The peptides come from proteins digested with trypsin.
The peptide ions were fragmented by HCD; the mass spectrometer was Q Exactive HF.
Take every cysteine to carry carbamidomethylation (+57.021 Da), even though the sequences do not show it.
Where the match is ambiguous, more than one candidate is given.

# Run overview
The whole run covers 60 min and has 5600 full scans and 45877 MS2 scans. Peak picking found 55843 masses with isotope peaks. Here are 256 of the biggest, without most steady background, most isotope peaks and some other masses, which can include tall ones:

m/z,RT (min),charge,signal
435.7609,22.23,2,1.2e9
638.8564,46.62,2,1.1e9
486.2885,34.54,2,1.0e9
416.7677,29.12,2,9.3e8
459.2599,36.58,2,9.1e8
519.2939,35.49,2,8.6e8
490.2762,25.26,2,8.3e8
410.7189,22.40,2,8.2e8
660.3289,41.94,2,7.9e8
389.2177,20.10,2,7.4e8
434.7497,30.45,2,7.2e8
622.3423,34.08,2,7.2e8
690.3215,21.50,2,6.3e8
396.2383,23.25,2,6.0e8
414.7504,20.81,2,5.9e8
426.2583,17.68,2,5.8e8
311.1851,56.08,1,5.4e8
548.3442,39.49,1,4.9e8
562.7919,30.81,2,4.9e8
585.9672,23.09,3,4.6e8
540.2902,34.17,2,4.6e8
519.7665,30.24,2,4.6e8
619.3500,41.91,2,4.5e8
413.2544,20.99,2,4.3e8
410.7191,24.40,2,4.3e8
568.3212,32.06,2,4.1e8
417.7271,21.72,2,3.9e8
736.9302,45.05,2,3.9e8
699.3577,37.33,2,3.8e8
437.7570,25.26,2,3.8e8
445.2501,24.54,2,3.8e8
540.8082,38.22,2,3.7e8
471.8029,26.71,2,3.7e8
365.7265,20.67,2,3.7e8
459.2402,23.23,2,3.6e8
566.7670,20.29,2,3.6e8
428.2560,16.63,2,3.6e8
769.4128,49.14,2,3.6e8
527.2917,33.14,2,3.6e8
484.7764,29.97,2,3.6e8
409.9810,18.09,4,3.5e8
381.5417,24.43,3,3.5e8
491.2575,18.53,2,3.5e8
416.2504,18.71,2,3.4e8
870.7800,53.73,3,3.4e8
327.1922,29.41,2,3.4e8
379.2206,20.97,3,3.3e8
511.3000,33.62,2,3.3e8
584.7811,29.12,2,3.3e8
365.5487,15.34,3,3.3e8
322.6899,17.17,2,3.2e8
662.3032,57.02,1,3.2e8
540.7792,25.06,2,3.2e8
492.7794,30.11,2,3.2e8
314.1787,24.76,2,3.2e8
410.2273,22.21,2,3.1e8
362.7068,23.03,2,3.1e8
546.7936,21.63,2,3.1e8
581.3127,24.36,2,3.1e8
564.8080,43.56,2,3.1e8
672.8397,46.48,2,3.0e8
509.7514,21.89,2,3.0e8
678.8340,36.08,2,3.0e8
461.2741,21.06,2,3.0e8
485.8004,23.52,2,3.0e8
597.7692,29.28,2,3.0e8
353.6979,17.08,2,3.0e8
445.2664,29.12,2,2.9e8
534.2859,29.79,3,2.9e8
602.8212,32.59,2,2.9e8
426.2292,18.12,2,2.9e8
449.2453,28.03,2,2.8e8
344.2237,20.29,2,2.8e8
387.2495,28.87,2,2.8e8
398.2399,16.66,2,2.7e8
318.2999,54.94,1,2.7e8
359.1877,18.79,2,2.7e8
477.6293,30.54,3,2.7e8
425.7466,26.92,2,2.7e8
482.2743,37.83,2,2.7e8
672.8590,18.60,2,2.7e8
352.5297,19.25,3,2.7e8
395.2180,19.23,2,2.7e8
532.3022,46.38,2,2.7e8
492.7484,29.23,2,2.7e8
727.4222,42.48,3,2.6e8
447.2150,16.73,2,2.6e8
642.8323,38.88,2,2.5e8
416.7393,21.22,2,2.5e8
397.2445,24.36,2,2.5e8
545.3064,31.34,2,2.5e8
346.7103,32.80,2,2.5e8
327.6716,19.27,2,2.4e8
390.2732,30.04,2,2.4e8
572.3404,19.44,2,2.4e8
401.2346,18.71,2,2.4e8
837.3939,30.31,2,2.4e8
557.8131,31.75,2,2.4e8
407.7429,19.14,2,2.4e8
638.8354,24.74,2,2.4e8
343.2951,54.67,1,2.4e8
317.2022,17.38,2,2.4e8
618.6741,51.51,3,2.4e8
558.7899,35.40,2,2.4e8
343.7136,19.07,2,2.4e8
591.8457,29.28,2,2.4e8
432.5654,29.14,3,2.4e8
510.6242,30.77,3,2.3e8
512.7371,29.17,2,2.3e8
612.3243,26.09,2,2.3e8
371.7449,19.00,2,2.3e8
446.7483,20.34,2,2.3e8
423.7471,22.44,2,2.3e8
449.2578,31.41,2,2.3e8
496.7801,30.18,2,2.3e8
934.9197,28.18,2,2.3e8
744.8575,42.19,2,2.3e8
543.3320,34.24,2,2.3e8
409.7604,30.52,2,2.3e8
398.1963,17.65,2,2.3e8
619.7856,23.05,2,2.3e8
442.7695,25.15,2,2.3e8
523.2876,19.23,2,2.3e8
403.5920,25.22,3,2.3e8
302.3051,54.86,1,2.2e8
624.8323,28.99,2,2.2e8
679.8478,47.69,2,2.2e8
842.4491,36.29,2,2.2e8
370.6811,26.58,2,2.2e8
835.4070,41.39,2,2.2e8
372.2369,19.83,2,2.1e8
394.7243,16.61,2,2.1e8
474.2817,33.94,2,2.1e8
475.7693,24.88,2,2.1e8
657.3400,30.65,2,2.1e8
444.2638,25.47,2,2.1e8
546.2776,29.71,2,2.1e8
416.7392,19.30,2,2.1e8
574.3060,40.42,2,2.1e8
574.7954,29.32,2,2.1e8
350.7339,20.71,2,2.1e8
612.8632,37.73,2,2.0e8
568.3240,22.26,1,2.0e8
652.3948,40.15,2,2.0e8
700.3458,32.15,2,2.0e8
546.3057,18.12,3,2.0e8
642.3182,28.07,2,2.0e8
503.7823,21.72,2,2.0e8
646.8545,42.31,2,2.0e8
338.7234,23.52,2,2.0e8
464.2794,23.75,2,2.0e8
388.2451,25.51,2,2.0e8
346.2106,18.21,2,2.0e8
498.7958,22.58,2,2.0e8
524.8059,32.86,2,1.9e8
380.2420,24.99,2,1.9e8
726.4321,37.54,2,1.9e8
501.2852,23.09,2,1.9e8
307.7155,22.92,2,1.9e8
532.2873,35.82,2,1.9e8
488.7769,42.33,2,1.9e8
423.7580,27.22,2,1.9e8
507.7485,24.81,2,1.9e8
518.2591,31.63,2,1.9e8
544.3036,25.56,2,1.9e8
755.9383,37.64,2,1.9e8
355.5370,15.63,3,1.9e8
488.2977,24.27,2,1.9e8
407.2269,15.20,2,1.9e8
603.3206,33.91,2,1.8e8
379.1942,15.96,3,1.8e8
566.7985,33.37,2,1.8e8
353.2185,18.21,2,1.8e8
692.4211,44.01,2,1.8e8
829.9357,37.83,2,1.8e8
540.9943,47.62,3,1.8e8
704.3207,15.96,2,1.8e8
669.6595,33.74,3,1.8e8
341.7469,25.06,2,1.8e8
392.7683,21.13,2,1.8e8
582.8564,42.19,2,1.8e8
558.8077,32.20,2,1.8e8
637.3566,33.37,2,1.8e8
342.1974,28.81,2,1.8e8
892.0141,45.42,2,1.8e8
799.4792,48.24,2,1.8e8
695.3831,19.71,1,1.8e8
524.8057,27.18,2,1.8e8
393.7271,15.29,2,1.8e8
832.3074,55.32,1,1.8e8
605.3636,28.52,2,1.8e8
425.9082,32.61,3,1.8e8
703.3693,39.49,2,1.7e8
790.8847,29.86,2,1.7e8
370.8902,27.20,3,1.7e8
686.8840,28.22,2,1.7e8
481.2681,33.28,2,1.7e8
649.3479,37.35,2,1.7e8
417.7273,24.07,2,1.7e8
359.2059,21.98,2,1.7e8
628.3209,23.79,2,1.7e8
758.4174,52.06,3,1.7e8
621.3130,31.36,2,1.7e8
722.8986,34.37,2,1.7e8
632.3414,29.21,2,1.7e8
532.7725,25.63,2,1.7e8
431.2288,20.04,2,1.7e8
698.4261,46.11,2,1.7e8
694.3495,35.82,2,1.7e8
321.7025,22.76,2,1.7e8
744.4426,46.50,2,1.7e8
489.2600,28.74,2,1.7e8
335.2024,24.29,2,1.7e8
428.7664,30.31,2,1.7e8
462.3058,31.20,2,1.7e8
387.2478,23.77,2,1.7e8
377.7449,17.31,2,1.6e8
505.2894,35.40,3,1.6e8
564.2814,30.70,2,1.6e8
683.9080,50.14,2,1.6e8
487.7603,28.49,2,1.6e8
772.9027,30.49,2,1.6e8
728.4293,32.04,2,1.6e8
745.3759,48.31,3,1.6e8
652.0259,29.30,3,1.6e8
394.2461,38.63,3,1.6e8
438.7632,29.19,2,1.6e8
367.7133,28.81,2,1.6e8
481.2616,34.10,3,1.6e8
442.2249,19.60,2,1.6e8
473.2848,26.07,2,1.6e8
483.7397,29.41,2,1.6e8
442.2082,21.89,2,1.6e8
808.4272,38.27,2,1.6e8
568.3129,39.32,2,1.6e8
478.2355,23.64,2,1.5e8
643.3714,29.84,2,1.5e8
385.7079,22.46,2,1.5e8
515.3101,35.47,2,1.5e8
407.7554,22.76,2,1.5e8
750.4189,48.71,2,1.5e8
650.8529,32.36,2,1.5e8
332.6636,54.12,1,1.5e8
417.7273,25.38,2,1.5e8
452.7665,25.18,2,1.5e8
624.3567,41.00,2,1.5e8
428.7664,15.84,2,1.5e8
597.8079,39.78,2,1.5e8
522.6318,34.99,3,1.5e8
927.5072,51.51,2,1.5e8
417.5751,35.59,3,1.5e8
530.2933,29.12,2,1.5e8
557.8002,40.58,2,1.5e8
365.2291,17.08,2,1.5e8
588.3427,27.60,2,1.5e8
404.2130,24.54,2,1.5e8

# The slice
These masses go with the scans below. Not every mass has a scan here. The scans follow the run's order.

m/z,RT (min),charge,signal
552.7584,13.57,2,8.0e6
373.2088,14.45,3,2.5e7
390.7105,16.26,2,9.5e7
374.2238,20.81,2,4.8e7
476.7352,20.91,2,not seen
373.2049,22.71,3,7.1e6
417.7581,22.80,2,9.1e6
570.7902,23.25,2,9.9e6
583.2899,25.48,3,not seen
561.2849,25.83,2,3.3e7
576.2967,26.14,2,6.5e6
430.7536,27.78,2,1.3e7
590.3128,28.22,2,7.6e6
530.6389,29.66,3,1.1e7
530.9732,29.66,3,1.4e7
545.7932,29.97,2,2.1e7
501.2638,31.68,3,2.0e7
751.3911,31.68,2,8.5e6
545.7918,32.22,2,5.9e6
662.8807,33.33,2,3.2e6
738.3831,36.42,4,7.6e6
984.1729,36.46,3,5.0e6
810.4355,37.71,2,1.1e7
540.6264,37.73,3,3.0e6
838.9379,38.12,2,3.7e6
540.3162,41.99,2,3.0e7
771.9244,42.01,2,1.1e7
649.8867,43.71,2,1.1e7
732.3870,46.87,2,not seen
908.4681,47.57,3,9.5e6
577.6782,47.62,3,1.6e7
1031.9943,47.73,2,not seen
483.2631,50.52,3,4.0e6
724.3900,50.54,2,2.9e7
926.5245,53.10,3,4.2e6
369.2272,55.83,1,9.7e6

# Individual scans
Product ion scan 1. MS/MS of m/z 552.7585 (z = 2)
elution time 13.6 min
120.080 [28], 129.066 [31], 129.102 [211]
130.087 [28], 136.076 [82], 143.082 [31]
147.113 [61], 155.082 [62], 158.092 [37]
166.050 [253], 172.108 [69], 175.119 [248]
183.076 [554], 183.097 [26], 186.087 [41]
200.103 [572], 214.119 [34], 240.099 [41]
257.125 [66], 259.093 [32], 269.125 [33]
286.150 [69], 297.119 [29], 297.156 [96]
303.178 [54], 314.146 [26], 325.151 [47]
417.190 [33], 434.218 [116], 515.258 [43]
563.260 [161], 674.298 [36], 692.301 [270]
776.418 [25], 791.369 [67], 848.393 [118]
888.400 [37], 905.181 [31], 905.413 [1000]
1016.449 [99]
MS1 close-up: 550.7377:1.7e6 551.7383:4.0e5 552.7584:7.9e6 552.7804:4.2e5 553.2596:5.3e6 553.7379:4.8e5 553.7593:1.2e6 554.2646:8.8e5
Peak annotations:
175.119,y1
303.178,y2
434.218,y3
563.260,y4
692.301,y5
791.369,y6
848.393,y7
905.413,y8
200.103,b2
257.125,b3
314.146,b4
158.092,y1-NH3
286.150,y2-NH3
417.190,y3-NH3
674.298,y5-H2O
1016.449,y9-NH3
183.076,b2-NH3
240.099,b3-NH3
297.119,b4-NH3
172.108,a2
186.087,internal QG
214.119,internal GGV
259.093,internal EE
Best hit: AQGGVEEMQR
Conf.: 0.99
Alternative assignments: none

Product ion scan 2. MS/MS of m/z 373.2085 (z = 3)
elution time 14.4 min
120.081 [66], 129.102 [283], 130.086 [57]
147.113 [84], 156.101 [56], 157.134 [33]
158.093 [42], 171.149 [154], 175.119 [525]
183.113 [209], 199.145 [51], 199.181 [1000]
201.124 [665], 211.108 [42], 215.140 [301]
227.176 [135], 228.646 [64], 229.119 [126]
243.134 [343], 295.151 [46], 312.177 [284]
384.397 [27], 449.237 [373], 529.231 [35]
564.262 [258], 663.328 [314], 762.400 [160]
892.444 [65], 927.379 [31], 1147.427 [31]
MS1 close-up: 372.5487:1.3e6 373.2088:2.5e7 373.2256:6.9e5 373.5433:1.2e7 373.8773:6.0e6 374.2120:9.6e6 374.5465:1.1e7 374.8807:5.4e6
Peak annotations:
175.119,y1
312.177,y2
449.237,y3
564.262,y4
663.328,y5
762.400,y6
227.176,b2
158.093,y1-NH3
295.151,y2-NH3
199.181,a2
171.149,internal VV-CO
199.145,internal VV
201.124,internal EV-CO
211.108,internal EV-H2O
215.140,internal IE-CO
229.119,internal EV
243.134,internal IE
Best hit: IIEVVDHHR
Conf.: 0.99
Alternative assignments: none

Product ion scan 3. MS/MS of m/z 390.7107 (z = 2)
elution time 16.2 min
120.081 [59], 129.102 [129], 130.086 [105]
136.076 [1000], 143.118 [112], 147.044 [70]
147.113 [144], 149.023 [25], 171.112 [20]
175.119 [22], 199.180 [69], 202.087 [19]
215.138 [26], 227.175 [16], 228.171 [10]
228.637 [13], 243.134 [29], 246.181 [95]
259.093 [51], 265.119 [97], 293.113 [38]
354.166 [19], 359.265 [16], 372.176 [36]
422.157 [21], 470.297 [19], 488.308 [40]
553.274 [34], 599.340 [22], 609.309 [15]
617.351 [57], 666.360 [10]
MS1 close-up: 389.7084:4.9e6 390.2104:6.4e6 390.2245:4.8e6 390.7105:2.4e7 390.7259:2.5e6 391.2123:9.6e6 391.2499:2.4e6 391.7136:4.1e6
Peak annotations: none
Best hit: unidentified

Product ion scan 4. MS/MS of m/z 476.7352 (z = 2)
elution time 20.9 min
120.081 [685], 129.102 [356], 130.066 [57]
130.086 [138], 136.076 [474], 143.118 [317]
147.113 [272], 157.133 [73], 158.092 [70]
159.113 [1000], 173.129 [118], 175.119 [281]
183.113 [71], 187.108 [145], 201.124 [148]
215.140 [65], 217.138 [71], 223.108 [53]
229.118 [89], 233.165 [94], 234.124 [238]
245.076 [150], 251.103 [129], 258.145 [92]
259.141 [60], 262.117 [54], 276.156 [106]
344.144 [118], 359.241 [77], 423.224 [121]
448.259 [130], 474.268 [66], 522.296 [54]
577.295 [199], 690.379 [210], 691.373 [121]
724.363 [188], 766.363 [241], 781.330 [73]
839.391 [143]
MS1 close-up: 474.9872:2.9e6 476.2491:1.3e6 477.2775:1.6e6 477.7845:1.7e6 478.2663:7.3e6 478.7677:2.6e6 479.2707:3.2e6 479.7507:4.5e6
Peak annotations:
147.113,y1
276.156,y2
423.224,y3
522.296,y4
766.363,y6
187.108,b2
129.102,y1-H2O
130.086,y1-NH3
258.145,y2-H2O
159.113,a2
344.144,internal VDE
120.081,imm F
Best hit: SVDEVFEK
Conf.: 0.99
Alternative assignments: none

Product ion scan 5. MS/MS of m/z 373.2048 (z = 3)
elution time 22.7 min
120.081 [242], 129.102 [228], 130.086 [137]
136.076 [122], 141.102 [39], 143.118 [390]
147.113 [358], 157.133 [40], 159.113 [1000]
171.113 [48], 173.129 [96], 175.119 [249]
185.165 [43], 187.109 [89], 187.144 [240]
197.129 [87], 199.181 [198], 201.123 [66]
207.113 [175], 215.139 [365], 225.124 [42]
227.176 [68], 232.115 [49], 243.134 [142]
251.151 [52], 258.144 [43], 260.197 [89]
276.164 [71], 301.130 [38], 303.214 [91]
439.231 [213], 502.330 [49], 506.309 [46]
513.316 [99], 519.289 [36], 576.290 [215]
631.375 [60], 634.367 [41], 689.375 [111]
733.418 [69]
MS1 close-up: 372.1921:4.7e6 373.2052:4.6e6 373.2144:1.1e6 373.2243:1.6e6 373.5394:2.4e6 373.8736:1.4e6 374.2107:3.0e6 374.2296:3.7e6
Peak annotations:
175.119,y1
276.164,y2
439.231,y3
576.290,y4
689.375,y5
187.109,b2
159.113,a2
136.076,imm Y
Best hit: SVELLHYTR
Conf.: 0.99
Alternative assignments: none

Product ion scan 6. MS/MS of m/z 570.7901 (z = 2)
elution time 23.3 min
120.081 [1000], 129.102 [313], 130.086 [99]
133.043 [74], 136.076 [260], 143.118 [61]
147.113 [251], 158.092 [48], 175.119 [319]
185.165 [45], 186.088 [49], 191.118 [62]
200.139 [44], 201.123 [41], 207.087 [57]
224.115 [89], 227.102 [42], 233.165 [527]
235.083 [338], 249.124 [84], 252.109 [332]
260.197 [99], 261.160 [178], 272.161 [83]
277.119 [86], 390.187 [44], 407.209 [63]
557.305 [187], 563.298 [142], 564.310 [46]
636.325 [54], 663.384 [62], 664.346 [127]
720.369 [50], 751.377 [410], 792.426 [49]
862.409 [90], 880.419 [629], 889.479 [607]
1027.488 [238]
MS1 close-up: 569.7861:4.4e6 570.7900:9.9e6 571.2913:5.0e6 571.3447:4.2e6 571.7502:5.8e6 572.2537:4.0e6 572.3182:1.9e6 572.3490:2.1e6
Peak annotations:
175.119,y1
407.209,y3
563.298,y5
664.346,y6
751.377,y7
880.419,y8
1027.488,y9
261.160,b2
158.092,y1-NH3
862.409,y8-H2O
233.165,a2
249.124,internal FE-CO
277.119,internal FE
120.081,imm F
Best hit: IFESTGVMTR
Conf.: 0.99
Alternative assignments: none

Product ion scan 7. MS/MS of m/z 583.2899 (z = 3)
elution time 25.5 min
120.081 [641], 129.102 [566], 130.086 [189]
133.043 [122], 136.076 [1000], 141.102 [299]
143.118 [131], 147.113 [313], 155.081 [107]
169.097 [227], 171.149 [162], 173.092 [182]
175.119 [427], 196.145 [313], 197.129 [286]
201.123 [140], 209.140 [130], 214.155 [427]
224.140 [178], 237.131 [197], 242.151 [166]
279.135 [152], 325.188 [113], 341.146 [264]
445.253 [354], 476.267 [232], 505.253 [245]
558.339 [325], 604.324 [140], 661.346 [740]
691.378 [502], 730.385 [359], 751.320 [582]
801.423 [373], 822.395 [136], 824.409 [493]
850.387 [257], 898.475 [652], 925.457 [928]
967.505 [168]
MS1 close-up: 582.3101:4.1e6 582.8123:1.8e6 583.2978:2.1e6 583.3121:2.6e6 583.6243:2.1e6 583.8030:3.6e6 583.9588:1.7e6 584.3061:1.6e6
Peak annotations:
175.119,y1
445.253,y5
558.339,y6
730.385,y8
801.423,y9
898.475,y10
505.253,b5
751.320,b7
850.387,b8
209.140,a2
822.395,a8
325.188,internal VPAG
341.146,internal PAGD
Best hit: HVGPNMDVPAGDIGVGGR
Conf.: 0.99
Alternative assignments: none

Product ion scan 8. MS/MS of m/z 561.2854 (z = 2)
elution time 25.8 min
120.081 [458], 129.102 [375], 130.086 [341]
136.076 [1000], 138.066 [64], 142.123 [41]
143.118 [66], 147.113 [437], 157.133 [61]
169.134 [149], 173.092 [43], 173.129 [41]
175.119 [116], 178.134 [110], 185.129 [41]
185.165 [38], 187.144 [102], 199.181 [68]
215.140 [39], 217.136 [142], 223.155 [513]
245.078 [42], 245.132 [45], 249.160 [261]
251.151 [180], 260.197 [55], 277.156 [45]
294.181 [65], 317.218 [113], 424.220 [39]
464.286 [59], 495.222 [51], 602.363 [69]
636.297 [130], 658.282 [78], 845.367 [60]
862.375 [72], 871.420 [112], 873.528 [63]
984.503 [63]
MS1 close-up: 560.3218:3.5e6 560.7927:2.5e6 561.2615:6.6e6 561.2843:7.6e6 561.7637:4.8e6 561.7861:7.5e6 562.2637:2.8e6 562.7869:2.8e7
Peak annotations:
147.113,y1
260.197,y2
317.218,y3
464.286,y4
871.420,y7
984.503,y8
251.151,b2
495.222,b4
658.282,b5
862.375,b7
129.102,y1-H2O
130.086,y1-NH3
223.155,a2
245.078,internal DE
120.081,imm F
136.076,imm Y
Best hit: HIDEYFGIK
Conf.: 0.99
Alternative assignments: none

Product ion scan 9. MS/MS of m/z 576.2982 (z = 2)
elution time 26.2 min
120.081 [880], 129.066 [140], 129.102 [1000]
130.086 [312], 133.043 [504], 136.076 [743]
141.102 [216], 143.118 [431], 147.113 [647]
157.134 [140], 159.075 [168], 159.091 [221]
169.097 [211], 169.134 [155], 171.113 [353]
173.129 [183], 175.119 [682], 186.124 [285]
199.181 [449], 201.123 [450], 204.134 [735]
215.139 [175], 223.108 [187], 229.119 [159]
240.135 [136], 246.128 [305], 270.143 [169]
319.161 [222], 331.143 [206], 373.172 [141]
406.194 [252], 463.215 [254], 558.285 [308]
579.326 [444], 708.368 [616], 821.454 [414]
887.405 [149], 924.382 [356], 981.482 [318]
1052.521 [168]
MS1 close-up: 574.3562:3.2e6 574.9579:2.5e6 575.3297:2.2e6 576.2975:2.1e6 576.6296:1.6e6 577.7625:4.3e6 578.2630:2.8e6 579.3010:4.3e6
Peak annotations:
175.119,y1
579.326,y5
708.368,y6
821.454,y7
981.482,y8
1052.521,y9
171.113,b2
331.143,b3
143.118,a2
133.043,imm C(cam)
136.076,imm Y
Best hit: VACLEGIAYR
Conf.: 0.99
Alternative assignments: none

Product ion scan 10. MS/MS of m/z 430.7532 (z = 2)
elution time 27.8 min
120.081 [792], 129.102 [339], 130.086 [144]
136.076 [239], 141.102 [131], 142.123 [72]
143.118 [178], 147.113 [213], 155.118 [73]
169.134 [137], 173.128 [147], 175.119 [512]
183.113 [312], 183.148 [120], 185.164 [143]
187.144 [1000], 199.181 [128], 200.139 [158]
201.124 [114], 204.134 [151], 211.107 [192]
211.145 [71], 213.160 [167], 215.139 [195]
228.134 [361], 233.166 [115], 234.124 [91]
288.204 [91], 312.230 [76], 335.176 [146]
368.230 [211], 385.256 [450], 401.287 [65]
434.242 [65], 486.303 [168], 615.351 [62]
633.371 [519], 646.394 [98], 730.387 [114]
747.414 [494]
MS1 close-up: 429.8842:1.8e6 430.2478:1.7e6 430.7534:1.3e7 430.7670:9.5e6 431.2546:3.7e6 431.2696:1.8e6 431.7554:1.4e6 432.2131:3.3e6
Peak annotations:
175.119,y1
288.204,y2
385.256,y3
486.303,y4
633.371,y5
747.414,y6
228.134,b2
368.230,y3-NH3
730.387,y6-NH3
211.107,b2-NH3
200.139,a2
183.148,internal PL-CO
211.145,internal PL
120.081,imm F
Best hit: INFTPLR
Conf.: 0.65
Alternative assignments: LNFTPLR, 0.30
The I/L forms fit the peaks equally well.

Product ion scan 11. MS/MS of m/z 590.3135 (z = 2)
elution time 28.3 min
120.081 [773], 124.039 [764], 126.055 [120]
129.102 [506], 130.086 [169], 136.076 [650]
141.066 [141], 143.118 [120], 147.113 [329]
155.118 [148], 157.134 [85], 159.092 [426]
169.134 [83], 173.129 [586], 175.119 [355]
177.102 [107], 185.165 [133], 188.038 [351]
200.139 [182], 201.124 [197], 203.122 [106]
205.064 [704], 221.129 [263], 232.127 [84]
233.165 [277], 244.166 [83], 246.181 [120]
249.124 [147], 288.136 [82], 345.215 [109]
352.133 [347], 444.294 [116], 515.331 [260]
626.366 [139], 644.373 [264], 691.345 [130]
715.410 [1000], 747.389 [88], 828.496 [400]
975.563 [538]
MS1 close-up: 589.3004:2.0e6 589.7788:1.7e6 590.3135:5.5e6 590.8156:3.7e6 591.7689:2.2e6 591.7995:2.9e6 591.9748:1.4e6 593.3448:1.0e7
Peak annotations:
175.119,y1
444.294,y4
515.331,y5
644.373,y6
715.410,y7
828.496,y8
975.563,y9
205.064,b2
352.133,b3
626.366,y6-H2O
141.066,b2-CH4SO
288.136,b3-CH4SO
120.081,imm F
Best hit: GM(+15.99)FIAEAGVIR
Conf.: 0.99
Alternative assignments: none

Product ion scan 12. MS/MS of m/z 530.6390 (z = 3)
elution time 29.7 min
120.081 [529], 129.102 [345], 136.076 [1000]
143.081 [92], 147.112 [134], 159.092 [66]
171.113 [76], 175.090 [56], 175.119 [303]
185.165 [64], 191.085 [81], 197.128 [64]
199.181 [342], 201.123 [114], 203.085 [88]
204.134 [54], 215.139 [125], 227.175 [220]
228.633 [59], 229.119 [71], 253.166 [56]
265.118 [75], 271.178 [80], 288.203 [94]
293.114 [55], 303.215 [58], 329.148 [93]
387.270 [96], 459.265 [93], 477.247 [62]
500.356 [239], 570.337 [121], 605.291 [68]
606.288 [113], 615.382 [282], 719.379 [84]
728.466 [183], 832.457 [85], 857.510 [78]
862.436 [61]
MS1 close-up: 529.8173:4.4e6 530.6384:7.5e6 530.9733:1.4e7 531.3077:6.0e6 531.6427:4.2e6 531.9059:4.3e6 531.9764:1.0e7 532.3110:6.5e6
Peak annotations:
175.119,y1
288.203,y2
387.270,y3
500.356,y4
615.382,y5
728.466,y6
857.510,y7
570.337,b5
862.436,b7
271.178,y2-NH3
253.166,b2-NH3
201.123,internal LD-CO
229.119,internal LD
265.118,internal YE-CO
293.114,internal YE
136.076,imm Y
Best hit: IRDGKYELDLVLR
Conf.: 0.99
Alternative assignments: none

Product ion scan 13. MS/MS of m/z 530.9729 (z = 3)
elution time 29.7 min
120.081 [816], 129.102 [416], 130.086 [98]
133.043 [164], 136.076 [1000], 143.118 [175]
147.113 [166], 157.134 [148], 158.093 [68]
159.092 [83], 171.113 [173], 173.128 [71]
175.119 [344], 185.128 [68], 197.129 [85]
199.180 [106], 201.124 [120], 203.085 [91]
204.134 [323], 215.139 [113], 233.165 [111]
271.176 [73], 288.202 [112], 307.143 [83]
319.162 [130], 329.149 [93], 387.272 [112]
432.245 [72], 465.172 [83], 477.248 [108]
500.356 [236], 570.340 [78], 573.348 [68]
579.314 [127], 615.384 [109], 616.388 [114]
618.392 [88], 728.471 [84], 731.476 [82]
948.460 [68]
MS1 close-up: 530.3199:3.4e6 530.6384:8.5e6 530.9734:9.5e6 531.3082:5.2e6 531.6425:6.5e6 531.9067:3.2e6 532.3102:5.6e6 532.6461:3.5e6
Peak annotations:
175.119,y1
288.202,y2
387.272,y3
500.356,y4
615.384,y5
728.471,y6
570.340,b5
158.093,y1-NH3
271.176,y2-NH3
136.076,imm Y
616.388,y5 isotope
Best hit: IRDGKYELDLVLR isolated at M+1
Conf.: 0.99
Alternative assignments: none

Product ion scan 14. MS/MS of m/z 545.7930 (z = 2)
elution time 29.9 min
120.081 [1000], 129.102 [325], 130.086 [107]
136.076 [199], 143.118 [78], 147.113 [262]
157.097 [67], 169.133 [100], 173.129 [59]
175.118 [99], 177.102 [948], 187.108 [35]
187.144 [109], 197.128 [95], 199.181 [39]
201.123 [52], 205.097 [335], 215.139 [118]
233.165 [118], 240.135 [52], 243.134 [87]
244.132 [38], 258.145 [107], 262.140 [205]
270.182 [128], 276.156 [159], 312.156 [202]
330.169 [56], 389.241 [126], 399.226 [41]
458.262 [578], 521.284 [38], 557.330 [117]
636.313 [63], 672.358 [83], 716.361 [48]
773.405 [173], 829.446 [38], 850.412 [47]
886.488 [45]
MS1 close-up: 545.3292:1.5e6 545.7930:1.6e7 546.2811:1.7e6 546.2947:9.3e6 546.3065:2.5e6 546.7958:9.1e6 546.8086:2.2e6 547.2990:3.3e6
Peak annotations:
147.113,y1
262.140,y2
458.262,y4
557.330,y5
672.358,y6
773.405,y7
886.488,y8
205.097,b2
829.446,b8
129.102,y1-H2O
130.086,y1-NH3
244.132,y2-H2O
177.102,a2
169.133,internal VP-CO
187.144,internal LT-CO
197.128,internal VP
215.139,internal LT
312.156,internal DVP
330.169,internal LTD
120.081,imm F
Best hit: GFLTDVPVDK
Conf.: 0.99
Alternative assignments: none

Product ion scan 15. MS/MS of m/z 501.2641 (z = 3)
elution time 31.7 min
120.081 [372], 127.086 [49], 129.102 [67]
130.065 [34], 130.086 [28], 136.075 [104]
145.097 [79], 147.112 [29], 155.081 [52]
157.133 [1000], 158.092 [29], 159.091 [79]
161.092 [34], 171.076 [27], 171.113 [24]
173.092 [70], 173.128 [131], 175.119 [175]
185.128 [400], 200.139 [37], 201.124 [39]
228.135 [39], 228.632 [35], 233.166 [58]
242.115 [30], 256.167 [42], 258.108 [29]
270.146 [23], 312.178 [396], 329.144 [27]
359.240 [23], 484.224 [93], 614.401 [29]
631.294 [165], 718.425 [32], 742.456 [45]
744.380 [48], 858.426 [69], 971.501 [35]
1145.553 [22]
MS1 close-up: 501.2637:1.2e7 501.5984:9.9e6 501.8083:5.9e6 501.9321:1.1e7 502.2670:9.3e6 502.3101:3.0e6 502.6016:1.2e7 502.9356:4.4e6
Peak annotations:
175.119,y1
312.178,y2
484.224,y4
631.294,y5
744.380,y6
858.426,y7
971.501,y8
1145.553,y10
185.128,b2
256.167,b3
158.092,y1-NH3
157.133,a2
145.097,internal AT-CO
155.081,internal AT-H2O
173.092,internal AT
173.128,internal SL-CO
200.139,internal LN-CO
201.124,internal SL
228.135,internal LN
120.081,imm F
Best hit: ALATSSLNIFGDHR
Conf.: 0.99
Alternative assignments: none

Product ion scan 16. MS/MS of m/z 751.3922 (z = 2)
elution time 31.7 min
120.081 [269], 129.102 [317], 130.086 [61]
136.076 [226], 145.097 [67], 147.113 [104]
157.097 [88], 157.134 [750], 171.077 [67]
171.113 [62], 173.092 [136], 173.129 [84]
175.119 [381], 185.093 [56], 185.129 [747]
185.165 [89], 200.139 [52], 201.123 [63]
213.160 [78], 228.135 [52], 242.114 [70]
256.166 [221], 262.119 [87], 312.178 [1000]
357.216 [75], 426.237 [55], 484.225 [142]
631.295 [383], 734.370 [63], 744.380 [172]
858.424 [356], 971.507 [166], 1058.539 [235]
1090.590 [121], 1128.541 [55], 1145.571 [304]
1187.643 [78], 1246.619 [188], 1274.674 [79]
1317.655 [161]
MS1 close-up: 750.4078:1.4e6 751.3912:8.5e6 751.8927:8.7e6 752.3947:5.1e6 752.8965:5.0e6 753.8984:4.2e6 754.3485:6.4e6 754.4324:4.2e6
The same neutral mass as scan 15, at another charge and at about the same time. Recurring here: scan 15's y1, y2, y4, y5, y6, y7, y8 and y10.
Peak annotations:
175.119,y1
312.178,y2
484.225,y4
631.295,y5
744.380,y6
858.424,y7
971.507,y8
1058.539,y9
1145.571,y10
1246.619,y11
1317.655,y12
185.129,b2
256.166,b3
357.216,b4
1128.541,y10-NH3
426.237,b5-H2O
157.134,a2
145.097,internal AT-CO
173.092,internal AT
173.129,internal SL-CO
200.139,internal LN-CO
201.123,internal SL
228.135,internal LN
120.081,imm F
Best hit: ALATSSLNIFGDHR
Conf.: 0.99
Alternative assignments: none

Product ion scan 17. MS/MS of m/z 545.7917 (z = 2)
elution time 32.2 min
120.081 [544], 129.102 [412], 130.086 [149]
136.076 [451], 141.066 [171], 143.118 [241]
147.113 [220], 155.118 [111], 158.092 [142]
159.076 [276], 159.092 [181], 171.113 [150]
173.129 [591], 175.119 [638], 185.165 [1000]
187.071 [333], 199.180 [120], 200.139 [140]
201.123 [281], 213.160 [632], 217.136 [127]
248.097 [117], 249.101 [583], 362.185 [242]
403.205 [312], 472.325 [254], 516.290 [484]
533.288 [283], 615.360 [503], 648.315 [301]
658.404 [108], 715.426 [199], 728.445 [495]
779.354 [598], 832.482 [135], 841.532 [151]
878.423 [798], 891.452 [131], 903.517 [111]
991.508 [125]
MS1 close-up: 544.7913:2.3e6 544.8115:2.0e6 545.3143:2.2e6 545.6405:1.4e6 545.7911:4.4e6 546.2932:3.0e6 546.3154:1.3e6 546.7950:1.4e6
Peak annotations:
175.119,y1
533.288,y4
648.315,y5
779.354,y6
878.423,y7
991.508,y8
213.160,b2
158.092,y1-NH3
185.165,a2
Best hit: VLVMDNMLR
Conf.: 0.99
Alternative assignments: none

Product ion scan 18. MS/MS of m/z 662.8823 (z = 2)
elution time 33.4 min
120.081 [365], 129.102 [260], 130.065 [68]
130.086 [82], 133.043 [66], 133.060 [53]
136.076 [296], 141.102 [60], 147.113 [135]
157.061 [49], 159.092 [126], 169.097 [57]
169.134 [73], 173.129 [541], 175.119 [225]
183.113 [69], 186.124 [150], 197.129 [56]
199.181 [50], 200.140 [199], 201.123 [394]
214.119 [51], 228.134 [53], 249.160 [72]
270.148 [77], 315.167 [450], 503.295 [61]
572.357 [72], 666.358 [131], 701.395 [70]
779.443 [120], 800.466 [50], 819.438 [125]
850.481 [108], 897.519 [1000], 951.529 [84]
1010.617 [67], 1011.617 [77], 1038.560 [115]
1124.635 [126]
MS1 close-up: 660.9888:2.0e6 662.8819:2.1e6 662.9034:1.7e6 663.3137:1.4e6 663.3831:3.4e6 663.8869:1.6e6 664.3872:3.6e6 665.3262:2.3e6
Peak annotations:
175.119,y1
572.357,y6
701.395,y7
800.466,y8
897.519,y9
1010.617,y10
1124.635,y11
201.123,b2
315.167,b3
183.113,b2-H2O
173.129,a2
169.134,internal PV-CO
186.124,internal VN-CO
197.129,internal PV
200.140,internal NI-CO
214.119,internal VN
228.134,internal NI
1011.617,y10 isotope
Best hit: TVNIPVELGGGIR
Conf.: 0.99
Alternative assignments: none

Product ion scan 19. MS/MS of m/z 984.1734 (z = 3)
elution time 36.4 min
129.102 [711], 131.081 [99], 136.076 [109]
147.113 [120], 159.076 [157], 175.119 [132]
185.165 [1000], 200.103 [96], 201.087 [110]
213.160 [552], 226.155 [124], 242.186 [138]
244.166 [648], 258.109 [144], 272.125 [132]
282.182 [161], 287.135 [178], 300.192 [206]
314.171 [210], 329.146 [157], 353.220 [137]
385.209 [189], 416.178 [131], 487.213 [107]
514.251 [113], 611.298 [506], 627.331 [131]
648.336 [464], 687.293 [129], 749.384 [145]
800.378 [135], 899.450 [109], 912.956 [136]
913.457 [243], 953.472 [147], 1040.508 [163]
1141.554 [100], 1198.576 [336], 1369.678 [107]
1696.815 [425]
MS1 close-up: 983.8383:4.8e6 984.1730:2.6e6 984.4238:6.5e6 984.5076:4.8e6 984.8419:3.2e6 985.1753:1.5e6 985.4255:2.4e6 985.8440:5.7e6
Peak annotations:
147.113,y1
244.166,y2
648.336,y6
749.384,y7
953.472,y9
1040.508,y10
1141.554,y11
1198.576,y12
800.378,y16^2+
1696.815,y17
912.956,y18^2+
213.160,b2
300.192,b3
899.450,b9
129.102,y1-H2O
226.155,y2-H2O
282.182,b3-H2O
353.220,b4-H2O
611.298,b6-NH3
185.165,a2
131.081,internal SA-CO
159.076,internal SA
200.103,internal AQ
201.087,internal EA
242.186,internal IK
258.109,internal QE
272.125,internal EAA
287.135,internal SAQ
314.171,internal AEL
329.146,internal AQE
385.209,internal AAEL
416.178,internal SAQE
136.076,imm Y
913.457,y18^2+ isotope
Best hit: IVSAQEAAELIKPGMNVGTSGFTPSGYPK isolated at M+1
Conf.: 0.99
Alternative assignments: none

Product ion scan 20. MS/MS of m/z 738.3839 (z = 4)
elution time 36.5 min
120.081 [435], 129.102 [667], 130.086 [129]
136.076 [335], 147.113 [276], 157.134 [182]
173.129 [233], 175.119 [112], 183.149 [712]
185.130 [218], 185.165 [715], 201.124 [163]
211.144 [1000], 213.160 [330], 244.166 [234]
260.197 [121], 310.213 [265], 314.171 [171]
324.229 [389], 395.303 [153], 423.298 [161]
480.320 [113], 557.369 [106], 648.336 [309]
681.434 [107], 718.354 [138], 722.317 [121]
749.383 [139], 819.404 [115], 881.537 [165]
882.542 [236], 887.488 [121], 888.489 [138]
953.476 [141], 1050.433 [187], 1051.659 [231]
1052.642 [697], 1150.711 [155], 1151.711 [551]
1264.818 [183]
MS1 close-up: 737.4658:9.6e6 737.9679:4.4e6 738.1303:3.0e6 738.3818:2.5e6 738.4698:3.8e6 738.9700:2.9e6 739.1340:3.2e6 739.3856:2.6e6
Peak annotations:
147.113,y1
244.166,y2
648.336,y6
749.383,y7
953.476,y9
213.160,b2
129.102,y1-H2O
130.086,y1-NH3
185.165,a2
314.171,internal AEL
120.081,imm F
136.076,imm Y
Best hit: IVSAQEAAELIKPGMNVGTSGFTPSGYPK isolated at M+1
Conf.: 0.60
Alternative assignments: none

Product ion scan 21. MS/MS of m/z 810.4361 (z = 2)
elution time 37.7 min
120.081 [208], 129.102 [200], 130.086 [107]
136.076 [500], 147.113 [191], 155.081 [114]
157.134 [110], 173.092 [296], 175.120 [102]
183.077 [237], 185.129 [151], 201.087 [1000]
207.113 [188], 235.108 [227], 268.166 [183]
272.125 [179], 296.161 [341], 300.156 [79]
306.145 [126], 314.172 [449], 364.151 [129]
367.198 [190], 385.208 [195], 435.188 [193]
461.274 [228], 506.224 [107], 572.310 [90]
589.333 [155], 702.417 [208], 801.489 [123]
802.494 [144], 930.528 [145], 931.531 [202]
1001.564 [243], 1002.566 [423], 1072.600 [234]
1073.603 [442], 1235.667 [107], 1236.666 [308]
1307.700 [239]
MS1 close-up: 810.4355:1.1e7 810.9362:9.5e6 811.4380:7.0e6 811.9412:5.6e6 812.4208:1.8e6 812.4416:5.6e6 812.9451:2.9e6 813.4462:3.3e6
Peak annotations:
147.113,y1
461.274,y4
589.333,y5
702.417,y6
801.489,y7
930.528,y8
1001.564,y9
1072.600,y10
1235.667,y11
201.087,b2
314.172,b3
385.208,b4
129.102,y1-H2O
130.086,y1-NH3
572.310,y5-NH3
183.077,b2-H2O
296.161,b3-H2O
367.198,b4-H2O
173.092,a2
157.134,internal AI-CO
185.129,internal AI
207.113,internal AY-CO
235.108,internal AY
272.125,internal AAE
300.156,internal AEV
306.145,internal AYA
435.188,internal YAAE
136.076,imm Y
Best hit: EAIAYAAEVLQSNIK
Conf.: 0.99
Alternative assignments: none

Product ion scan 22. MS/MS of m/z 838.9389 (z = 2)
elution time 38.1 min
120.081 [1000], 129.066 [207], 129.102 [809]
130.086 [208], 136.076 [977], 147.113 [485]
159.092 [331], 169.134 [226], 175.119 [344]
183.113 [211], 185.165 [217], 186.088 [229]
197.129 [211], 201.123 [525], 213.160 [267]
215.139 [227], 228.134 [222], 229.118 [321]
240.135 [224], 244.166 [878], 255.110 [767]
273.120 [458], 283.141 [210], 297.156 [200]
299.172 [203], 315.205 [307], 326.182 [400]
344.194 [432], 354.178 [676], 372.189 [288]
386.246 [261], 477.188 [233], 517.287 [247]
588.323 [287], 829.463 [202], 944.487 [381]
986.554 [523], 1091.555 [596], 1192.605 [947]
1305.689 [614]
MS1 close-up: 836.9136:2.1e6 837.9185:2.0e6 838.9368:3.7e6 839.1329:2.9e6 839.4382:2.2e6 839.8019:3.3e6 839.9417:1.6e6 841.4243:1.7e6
Peak annotations:
147.113,y1
244.166,y2
315.205,y3
386.246,y4
517.287,y5
588.323,y6
829.463,y8
944.487,y9
1091.555,y10
1192.605,y11
1305.689,y12
129.066,b2
186.088,b3
273.120,b4
372.189,b5
129.102,y1-H2O
130.086,y1-NH3
255.110,b4-H2O
354.178,b5-H2O
344.194,a5
185.165,internal VL-CO
197.129,internal LT-H2O
213.160,internal VL
215.139,internal LT
240.135,internal AAP
120.081,imm F
Best hit: AGGSVLTFDQLAMAAPK
Conf.: 0.99
Alternative assignments: none

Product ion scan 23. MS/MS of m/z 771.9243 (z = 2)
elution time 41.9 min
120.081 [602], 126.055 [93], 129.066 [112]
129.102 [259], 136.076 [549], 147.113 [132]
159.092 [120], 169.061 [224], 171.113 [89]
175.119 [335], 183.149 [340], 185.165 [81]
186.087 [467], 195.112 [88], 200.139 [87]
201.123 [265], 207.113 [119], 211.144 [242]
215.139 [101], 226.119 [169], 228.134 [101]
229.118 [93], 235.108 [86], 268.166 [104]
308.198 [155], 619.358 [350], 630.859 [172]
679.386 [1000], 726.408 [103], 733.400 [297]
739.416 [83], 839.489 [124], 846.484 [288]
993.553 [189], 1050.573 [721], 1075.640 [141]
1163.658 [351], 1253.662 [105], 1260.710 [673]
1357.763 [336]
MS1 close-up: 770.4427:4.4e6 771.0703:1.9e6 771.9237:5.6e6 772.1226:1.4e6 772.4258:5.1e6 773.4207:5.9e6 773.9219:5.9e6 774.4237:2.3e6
Peak annotations:
175.119,y1
619.358,y5
733.400,y6
846.484,y7
993.553,y8
1050.573,y9
1163.658,y10
1260.710,y11
630.859,y11^2+
1357.763,y12
679.386,y12^2+
186.087,b2
169.061,b2-NH3
171.113,internal LG
183.149,internal PL-CO
195.112,internal PP
200.139,internal LN-CO
211.144,internal PL
226.119,internal QP
228.134,internal LN
268.166,internal PLG
308.198,internal PPL
120.081,imm F
136.076,imm Y
Best hit: GQPPLGFLNPALYR
Conf.: 0.99
Alternative assignments: none

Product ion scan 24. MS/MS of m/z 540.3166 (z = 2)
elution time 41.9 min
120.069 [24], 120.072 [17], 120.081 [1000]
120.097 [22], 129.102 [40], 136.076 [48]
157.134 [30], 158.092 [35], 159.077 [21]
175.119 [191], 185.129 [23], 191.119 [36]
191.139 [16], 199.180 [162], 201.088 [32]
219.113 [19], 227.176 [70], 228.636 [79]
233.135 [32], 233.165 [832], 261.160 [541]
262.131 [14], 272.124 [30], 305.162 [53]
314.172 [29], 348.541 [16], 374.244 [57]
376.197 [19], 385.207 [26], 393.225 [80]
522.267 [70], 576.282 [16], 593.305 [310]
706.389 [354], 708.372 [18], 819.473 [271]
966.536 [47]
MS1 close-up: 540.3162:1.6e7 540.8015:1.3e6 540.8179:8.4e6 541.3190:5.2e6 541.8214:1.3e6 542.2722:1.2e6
Peak annotations:
175.119,y1
393.225,y3
522.267,y4
593.305,y5
706.389,y6
819.473,y7
966.536,y8
261.160,b2
374.244,b3
158.092,y1-NH3
305.162,y2-NH3
376.197,y3-NH3
576.282,y5-NH3
233.165,a2
157.134,internal IA-CO
185.129,internal IA
191.119,internal AF-CO
199.180,internal II-CO
201.088,internal AE
219.113,internal AF
227.176,internal II
272.124,internal AEA
314.172,internal IAE
385.207,internal IAEA
120.081,imm F
Best hit: LFIIAEAFR
Conf.: 0.99
Alternative assignments: none

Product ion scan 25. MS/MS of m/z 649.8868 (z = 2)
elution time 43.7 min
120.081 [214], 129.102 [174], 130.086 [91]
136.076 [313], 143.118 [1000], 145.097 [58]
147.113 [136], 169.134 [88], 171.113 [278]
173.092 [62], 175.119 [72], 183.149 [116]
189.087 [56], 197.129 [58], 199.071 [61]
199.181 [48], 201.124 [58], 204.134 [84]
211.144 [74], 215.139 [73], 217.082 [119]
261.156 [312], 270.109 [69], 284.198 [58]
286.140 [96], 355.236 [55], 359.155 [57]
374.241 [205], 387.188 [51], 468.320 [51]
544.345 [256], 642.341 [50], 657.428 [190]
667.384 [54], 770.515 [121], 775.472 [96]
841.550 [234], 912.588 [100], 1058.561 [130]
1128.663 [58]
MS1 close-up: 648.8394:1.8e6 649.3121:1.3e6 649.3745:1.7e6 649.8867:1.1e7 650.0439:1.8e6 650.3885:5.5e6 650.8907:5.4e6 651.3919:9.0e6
Peak annotations:
147.113,y1
204.134,y2
261.156,y3
374.241,y4
544.345,y6
657.428,y7
770.515,y8
841.550,y9
912.588,y10
1128.663,y12
171.113,b2
286.140,b3
387.188,b4
642.341,b7
129.102,y1-H2O
130.086,y1-NH3
143.118,a2
145.097,internal TA-CO
173.092,internal TA
189.087,internal DT-CO
199.071,internal DT-H2O
217.082,internal DT
284.198,internal LLG
355.236,internal ALLG
359.155,internal DTAA
Best hit: GIDTAALLGIIGGK
Conf.: 0.99
Alternative assignments: none

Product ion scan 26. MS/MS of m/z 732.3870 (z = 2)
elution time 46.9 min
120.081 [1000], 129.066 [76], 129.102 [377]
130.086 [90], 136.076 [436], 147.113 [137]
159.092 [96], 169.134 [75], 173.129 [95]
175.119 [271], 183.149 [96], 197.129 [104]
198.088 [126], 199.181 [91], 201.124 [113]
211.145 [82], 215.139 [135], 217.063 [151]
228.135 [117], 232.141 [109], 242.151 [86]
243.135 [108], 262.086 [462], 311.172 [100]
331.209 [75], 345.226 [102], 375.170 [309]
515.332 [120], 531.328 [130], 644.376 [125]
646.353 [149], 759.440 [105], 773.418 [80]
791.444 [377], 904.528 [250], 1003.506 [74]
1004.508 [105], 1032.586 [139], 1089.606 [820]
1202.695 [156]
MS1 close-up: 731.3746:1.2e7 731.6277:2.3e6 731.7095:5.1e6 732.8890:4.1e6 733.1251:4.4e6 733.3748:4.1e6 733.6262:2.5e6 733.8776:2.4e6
Peak annotations:
175.119,y1
232.141,y2
345.226,y3
515.332,y5
644.376,y6
791.444,y7
904.528,y8
1032.586,y9
1089.606,y10
1202.695,y11
262.086,b2
375.170,b3
198.088,b2-CH4SO
311.172,b3-CH4SO
228.135,internal NI
242.151,internal QI
120.081,imm F
Best hit: M(+15.99)NIGQIFEAVLGR
Conf.: 0.99
Alternative assignments: none

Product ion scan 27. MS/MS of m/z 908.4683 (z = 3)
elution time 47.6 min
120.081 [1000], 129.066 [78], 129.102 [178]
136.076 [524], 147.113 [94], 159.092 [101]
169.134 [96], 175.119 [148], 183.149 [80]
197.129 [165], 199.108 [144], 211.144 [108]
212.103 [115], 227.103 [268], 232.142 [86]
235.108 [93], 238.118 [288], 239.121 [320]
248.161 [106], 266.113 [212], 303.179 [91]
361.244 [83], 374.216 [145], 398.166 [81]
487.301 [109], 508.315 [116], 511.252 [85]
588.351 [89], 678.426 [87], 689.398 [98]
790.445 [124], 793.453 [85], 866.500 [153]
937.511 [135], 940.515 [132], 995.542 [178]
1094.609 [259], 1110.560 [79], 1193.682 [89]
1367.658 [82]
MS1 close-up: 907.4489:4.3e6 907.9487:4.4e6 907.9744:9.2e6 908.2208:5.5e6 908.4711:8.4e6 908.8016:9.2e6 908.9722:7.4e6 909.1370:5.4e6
Peak annotations: none
Best hit: no reliable match

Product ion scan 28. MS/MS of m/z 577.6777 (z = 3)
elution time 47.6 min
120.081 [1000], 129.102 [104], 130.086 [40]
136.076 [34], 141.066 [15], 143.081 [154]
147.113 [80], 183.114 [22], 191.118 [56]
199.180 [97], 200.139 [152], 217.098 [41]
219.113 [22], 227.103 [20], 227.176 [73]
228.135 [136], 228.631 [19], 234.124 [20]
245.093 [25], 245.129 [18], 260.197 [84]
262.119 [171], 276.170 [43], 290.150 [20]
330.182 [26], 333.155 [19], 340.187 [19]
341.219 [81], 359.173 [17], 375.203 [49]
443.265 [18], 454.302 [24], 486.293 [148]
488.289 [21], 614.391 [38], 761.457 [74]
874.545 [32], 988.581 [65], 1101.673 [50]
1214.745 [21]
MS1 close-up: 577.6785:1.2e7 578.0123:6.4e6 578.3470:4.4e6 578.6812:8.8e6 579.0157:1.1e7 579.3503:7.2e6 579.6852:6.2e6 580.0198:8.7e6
Peak annotations:
147.113,y1
260.197,y2
486.293,y4
614.391,y5
761.457,y6
874.545,y7
988.581,y8
1101.673,y9
1214.745,y10
143.081,b2
290.150,b3
129.102,y1-H2O
130.086,y1-NH3
191.118,internal AF-CO
199.180,internal IL-CO
200.139,internal NI-CO
219.113,internal AF
227.103,internal PE
227.176,internal IL
228.135,internal NI
234.124,internal FN-CO
262.119,internal FN
276.170,internal FK
333.155,internal AFN
340.187,internal PEL
341.219,internal NIL
375.203,internal FNI
454.302,internal NILL
488.289,internal FNIL
120.081,imm F
Best hit: AAFNILLNIFKPELK
Conf.: 0.99
Alternative assignments: none

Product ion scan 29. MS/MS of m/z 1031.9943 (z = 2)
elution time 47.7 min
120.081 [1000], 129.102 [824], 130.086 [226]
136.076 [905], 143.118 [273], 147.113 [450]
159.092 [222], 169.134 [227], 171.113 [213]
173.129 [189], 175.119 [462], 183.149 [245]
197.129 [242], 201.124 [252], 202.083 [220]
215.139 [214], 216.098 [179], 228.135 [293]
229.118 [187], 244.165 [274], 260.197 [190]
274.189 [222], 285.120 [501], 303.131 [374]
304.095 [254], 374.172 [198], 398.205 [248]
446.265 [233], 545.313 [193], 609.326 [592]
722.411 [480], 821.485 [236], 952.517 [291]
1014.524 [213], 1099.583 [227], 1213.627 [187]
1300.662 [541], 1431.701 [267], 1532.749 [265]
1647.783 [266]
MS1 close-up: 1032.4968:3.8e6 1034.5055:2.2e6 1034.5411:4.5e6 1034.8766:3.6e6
Peak annotations:
147.113,y1
260.197,y2
446.265,y4
609.326,y5
722.411,y6
821.485,y7
952.517,y8
1099.583,y9
1213.627,y10
1300.662,y11
1431.701,y12
1532.749,y13
1647.783,y14
202.083,b3
303.131,b4
129.102,y1-H2O
130.086,y1-NH3
285.120,b4-H2O
398.205,b5-H2O
197.129,internal TL-H2O
201.124,internal LD-CO
215.139,internal TL
216.098,internal GGT
229.118,internal LD
120.081,imm F
136.076,imm Y
Best hit: SGGTLDTMSNFMVIYDALK
Conf.: 0.99
Alternative assignments: none

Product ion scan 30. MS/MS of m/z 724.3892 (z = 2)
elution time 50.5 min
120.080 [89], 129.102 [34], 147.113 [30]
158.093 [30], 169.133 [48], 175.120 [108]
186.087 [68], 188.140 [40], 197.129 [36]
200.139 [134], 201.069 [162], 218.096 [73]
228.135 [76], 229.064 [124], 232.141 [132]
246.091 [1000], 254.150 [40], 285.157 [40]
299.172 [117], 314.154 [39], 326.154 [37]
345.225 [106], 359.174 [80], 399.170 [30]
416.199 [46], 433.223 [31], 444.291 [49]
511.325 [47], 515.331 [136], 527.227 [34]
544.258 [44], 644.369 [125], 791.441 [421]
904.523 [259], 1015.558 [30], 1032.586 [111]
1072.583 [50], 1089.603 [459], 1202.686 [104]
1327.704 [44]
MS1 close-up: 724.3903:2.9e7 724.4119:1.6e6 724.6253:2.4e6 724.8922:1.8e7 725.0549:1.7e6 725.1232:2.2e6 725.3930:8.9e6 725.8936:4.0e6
Relative to scan 26, this peptide measures about 16.00 Da lighter. The peaks in common include that scan's y3, y5, y6, y7, y8, y9, y10 and y11. Moved by the same mass: that scan's b2 to 246.091, b3 to 359.174.
Peak annotations:
175.120,y1
232.141,y2
345.225,y3
444.291,y4
515.331,y5
644.369,y6
791.441,y7
904.523,y8
1032.586,y9
1089.603,y10
1202.686,y11
246.091,b2
359.174,b3
416.199,b4
544.258,b5
158.093,y1-NH3
1015.558,y9-NH3
1072.583,y10-NH3
229.064,b2-NH3
399.170,b4-NH3
527.227,b5-NH3
218.096,a2
186.087,internal GQ
200.139,internal NI-CO
228.135,internal NI
285.157,internal NIG
299.172,internal IGQ
120.080,imm F
Best hit: MNIGQIFEAVLGR
Conf.: 0.99
Alternative assignments: none

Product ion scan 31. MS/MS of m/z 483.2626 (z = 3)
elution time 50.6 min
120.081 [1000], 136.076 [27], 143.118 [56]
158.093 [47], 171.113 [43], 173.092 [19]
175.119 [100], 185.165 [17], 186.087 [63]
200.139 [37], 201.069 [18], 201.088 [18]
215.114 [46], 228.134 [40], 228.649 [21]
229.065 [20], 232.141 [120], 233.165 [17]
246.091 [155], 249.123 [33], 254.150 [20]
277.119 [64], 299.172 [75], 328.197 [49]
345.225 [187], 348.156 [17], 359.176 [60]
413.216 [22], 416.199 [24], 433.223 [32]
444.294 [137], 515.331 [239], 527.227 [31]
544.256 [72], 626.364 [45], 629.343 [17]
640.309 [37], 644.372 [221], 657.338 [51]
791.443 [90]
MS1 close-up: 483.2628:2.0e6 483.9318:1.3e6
Same neutral mass as scan 30, at another charge and at about the same time. Recurring here: scan 30's b5, y1, y2, y3, y4, y5, y6 and y7.
Peak annotations:
175.119,y1
232.141,y2
345.225,y3
444.294,y4
515.331,y5
644.372,y6
791.443,y7
246.091,b2
359.176,b3
416.199,b4
544.256,b5
657.338,b6
158.093,y1-NH3
215.114,y2-NH3
328.197,y3-NH3
626.364,y6-H2O
229.065,b2-NH3
527.227,b5-NH3
640.309,b6-NH3
629.343,a6
143.118,internal IG-CO
171.113,internal IG
173.092,internal EA-CO
186.087,internal GQ
200.139,internal NI-CO
201.088,internal EA
228.134,internal NI
249.123,internal FE-CO
277.119,internal FE
299.172,internal IGQ
348.156,internal FEA
413.216,internal NIGQ
120.081,imm F
Best hit: MNIGQIFEAVLGR
Conf.: 0.99
Alternative assignments: none

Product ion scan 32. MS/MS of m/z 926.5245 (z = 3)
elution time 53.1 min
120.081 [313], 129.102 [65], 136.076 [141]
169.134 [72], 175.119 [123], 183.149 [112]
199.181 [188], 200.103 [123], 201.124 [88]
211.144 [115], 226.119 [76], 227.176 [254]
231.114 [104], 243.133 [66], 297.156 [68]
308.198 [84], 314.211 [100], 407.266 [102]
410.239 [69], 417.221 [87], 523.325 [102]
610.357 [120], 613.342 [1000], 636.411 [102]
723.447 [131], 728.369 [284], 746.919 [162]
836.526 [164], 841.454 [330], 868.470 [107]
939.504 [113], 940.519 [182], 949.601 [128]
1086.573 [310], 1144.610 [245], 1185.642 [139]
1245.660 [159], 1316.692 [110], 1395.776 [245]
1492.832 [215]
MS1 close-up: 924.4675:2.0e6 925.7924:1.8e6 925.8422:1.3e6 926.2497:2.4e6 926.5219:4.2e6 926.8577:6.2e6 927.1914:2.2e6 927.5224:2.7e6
Peak annotations:
175.119,y1
417.221,y4
613.342,y6
728.369,y7
841.454,y8
940.519,y9
1144.610,y11
1245.660,y12
1316.692,y13
227.176,b2
314.211,b3
610.357,b7
723.447,b8
836.526,b9
949.601,b10
199.181,a2
200.103,internal AQ
201.124,internal LS
226.119,internal PGA
243.133,internal LE
297.156,internal PGAA
410.239,internal PGAAL
523.325,internal PGAALL
120.081,imm F
Best hit: LLSPGAALLLLEAQAATGFVLDPVGNAR
Conf.: 0.99
Alternative assignments: none

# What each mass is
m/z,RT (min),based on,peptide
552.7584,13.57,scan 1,AQGGVEEMQR
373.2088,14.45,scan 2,IIEVVDHHR
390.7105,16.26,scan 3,no label
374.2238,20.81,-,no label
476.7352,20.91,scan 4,SVDEVFEK
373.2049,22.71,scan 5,SVELLHYTR
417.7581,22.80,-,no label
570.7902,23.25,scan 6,IFESTGVMTR
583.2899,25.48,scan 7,HVGPNMDVPAGDIGVGGR
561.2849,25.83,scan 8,HIDEYFGIK
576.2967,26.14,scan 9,VACLEGIAYR
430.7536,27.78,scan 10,INFTPLR (I or L uncertain)
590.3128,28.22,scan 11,GM(+15.99)FIAEAGVIR
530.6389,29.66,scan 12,IRDGKYELDLVLR
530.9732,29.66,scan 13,IRDGKYELDLVLR isolated at M+1
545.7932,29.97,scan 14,GFLTDVPVDK
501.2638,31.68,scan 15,ALATSSLNIFGDHR
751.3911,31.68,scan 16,ALATSSLNIFGDHR
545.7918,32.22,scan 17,VLVMDNMLR
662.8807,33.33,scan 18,TVNIPVELGGGIR
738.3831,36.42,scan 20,IVSAQEAAELIKPGMNVGTSGFTPSGYPK isolated at M+1 (uncertain)
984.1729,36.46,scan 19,IVSAQEAAELIKPGMNVGTSGFTPSGYPK isolated at M+1
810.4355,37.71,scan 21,EAIAYAAEVLQSNIK
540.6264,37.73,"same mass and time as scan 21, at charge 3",EAIAYAAEVLQSNIK
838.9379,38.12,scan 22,AGGSVLTFDQLAMAAPK
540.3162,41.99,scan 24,LFIIAEAFR
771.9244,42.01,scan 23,GQPPLGFLNPALYR
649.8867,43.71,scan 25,GIDTAALLGIIGGK
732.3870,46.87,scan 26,M(+15.99)NIGQIFEAVLGR
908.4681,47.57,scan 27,no label
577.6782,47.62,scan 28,AAFNILLNIFKPELK
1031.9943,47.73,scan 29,SGGTLDTMSNFMVIYDALK
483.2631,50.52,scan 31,MNIGQIFEAVLGR
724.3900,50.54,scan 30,MNIGQIFEAVLGR
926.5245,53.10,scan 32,LLSPGAALLLLEAQAATGFVLDPVGNAR
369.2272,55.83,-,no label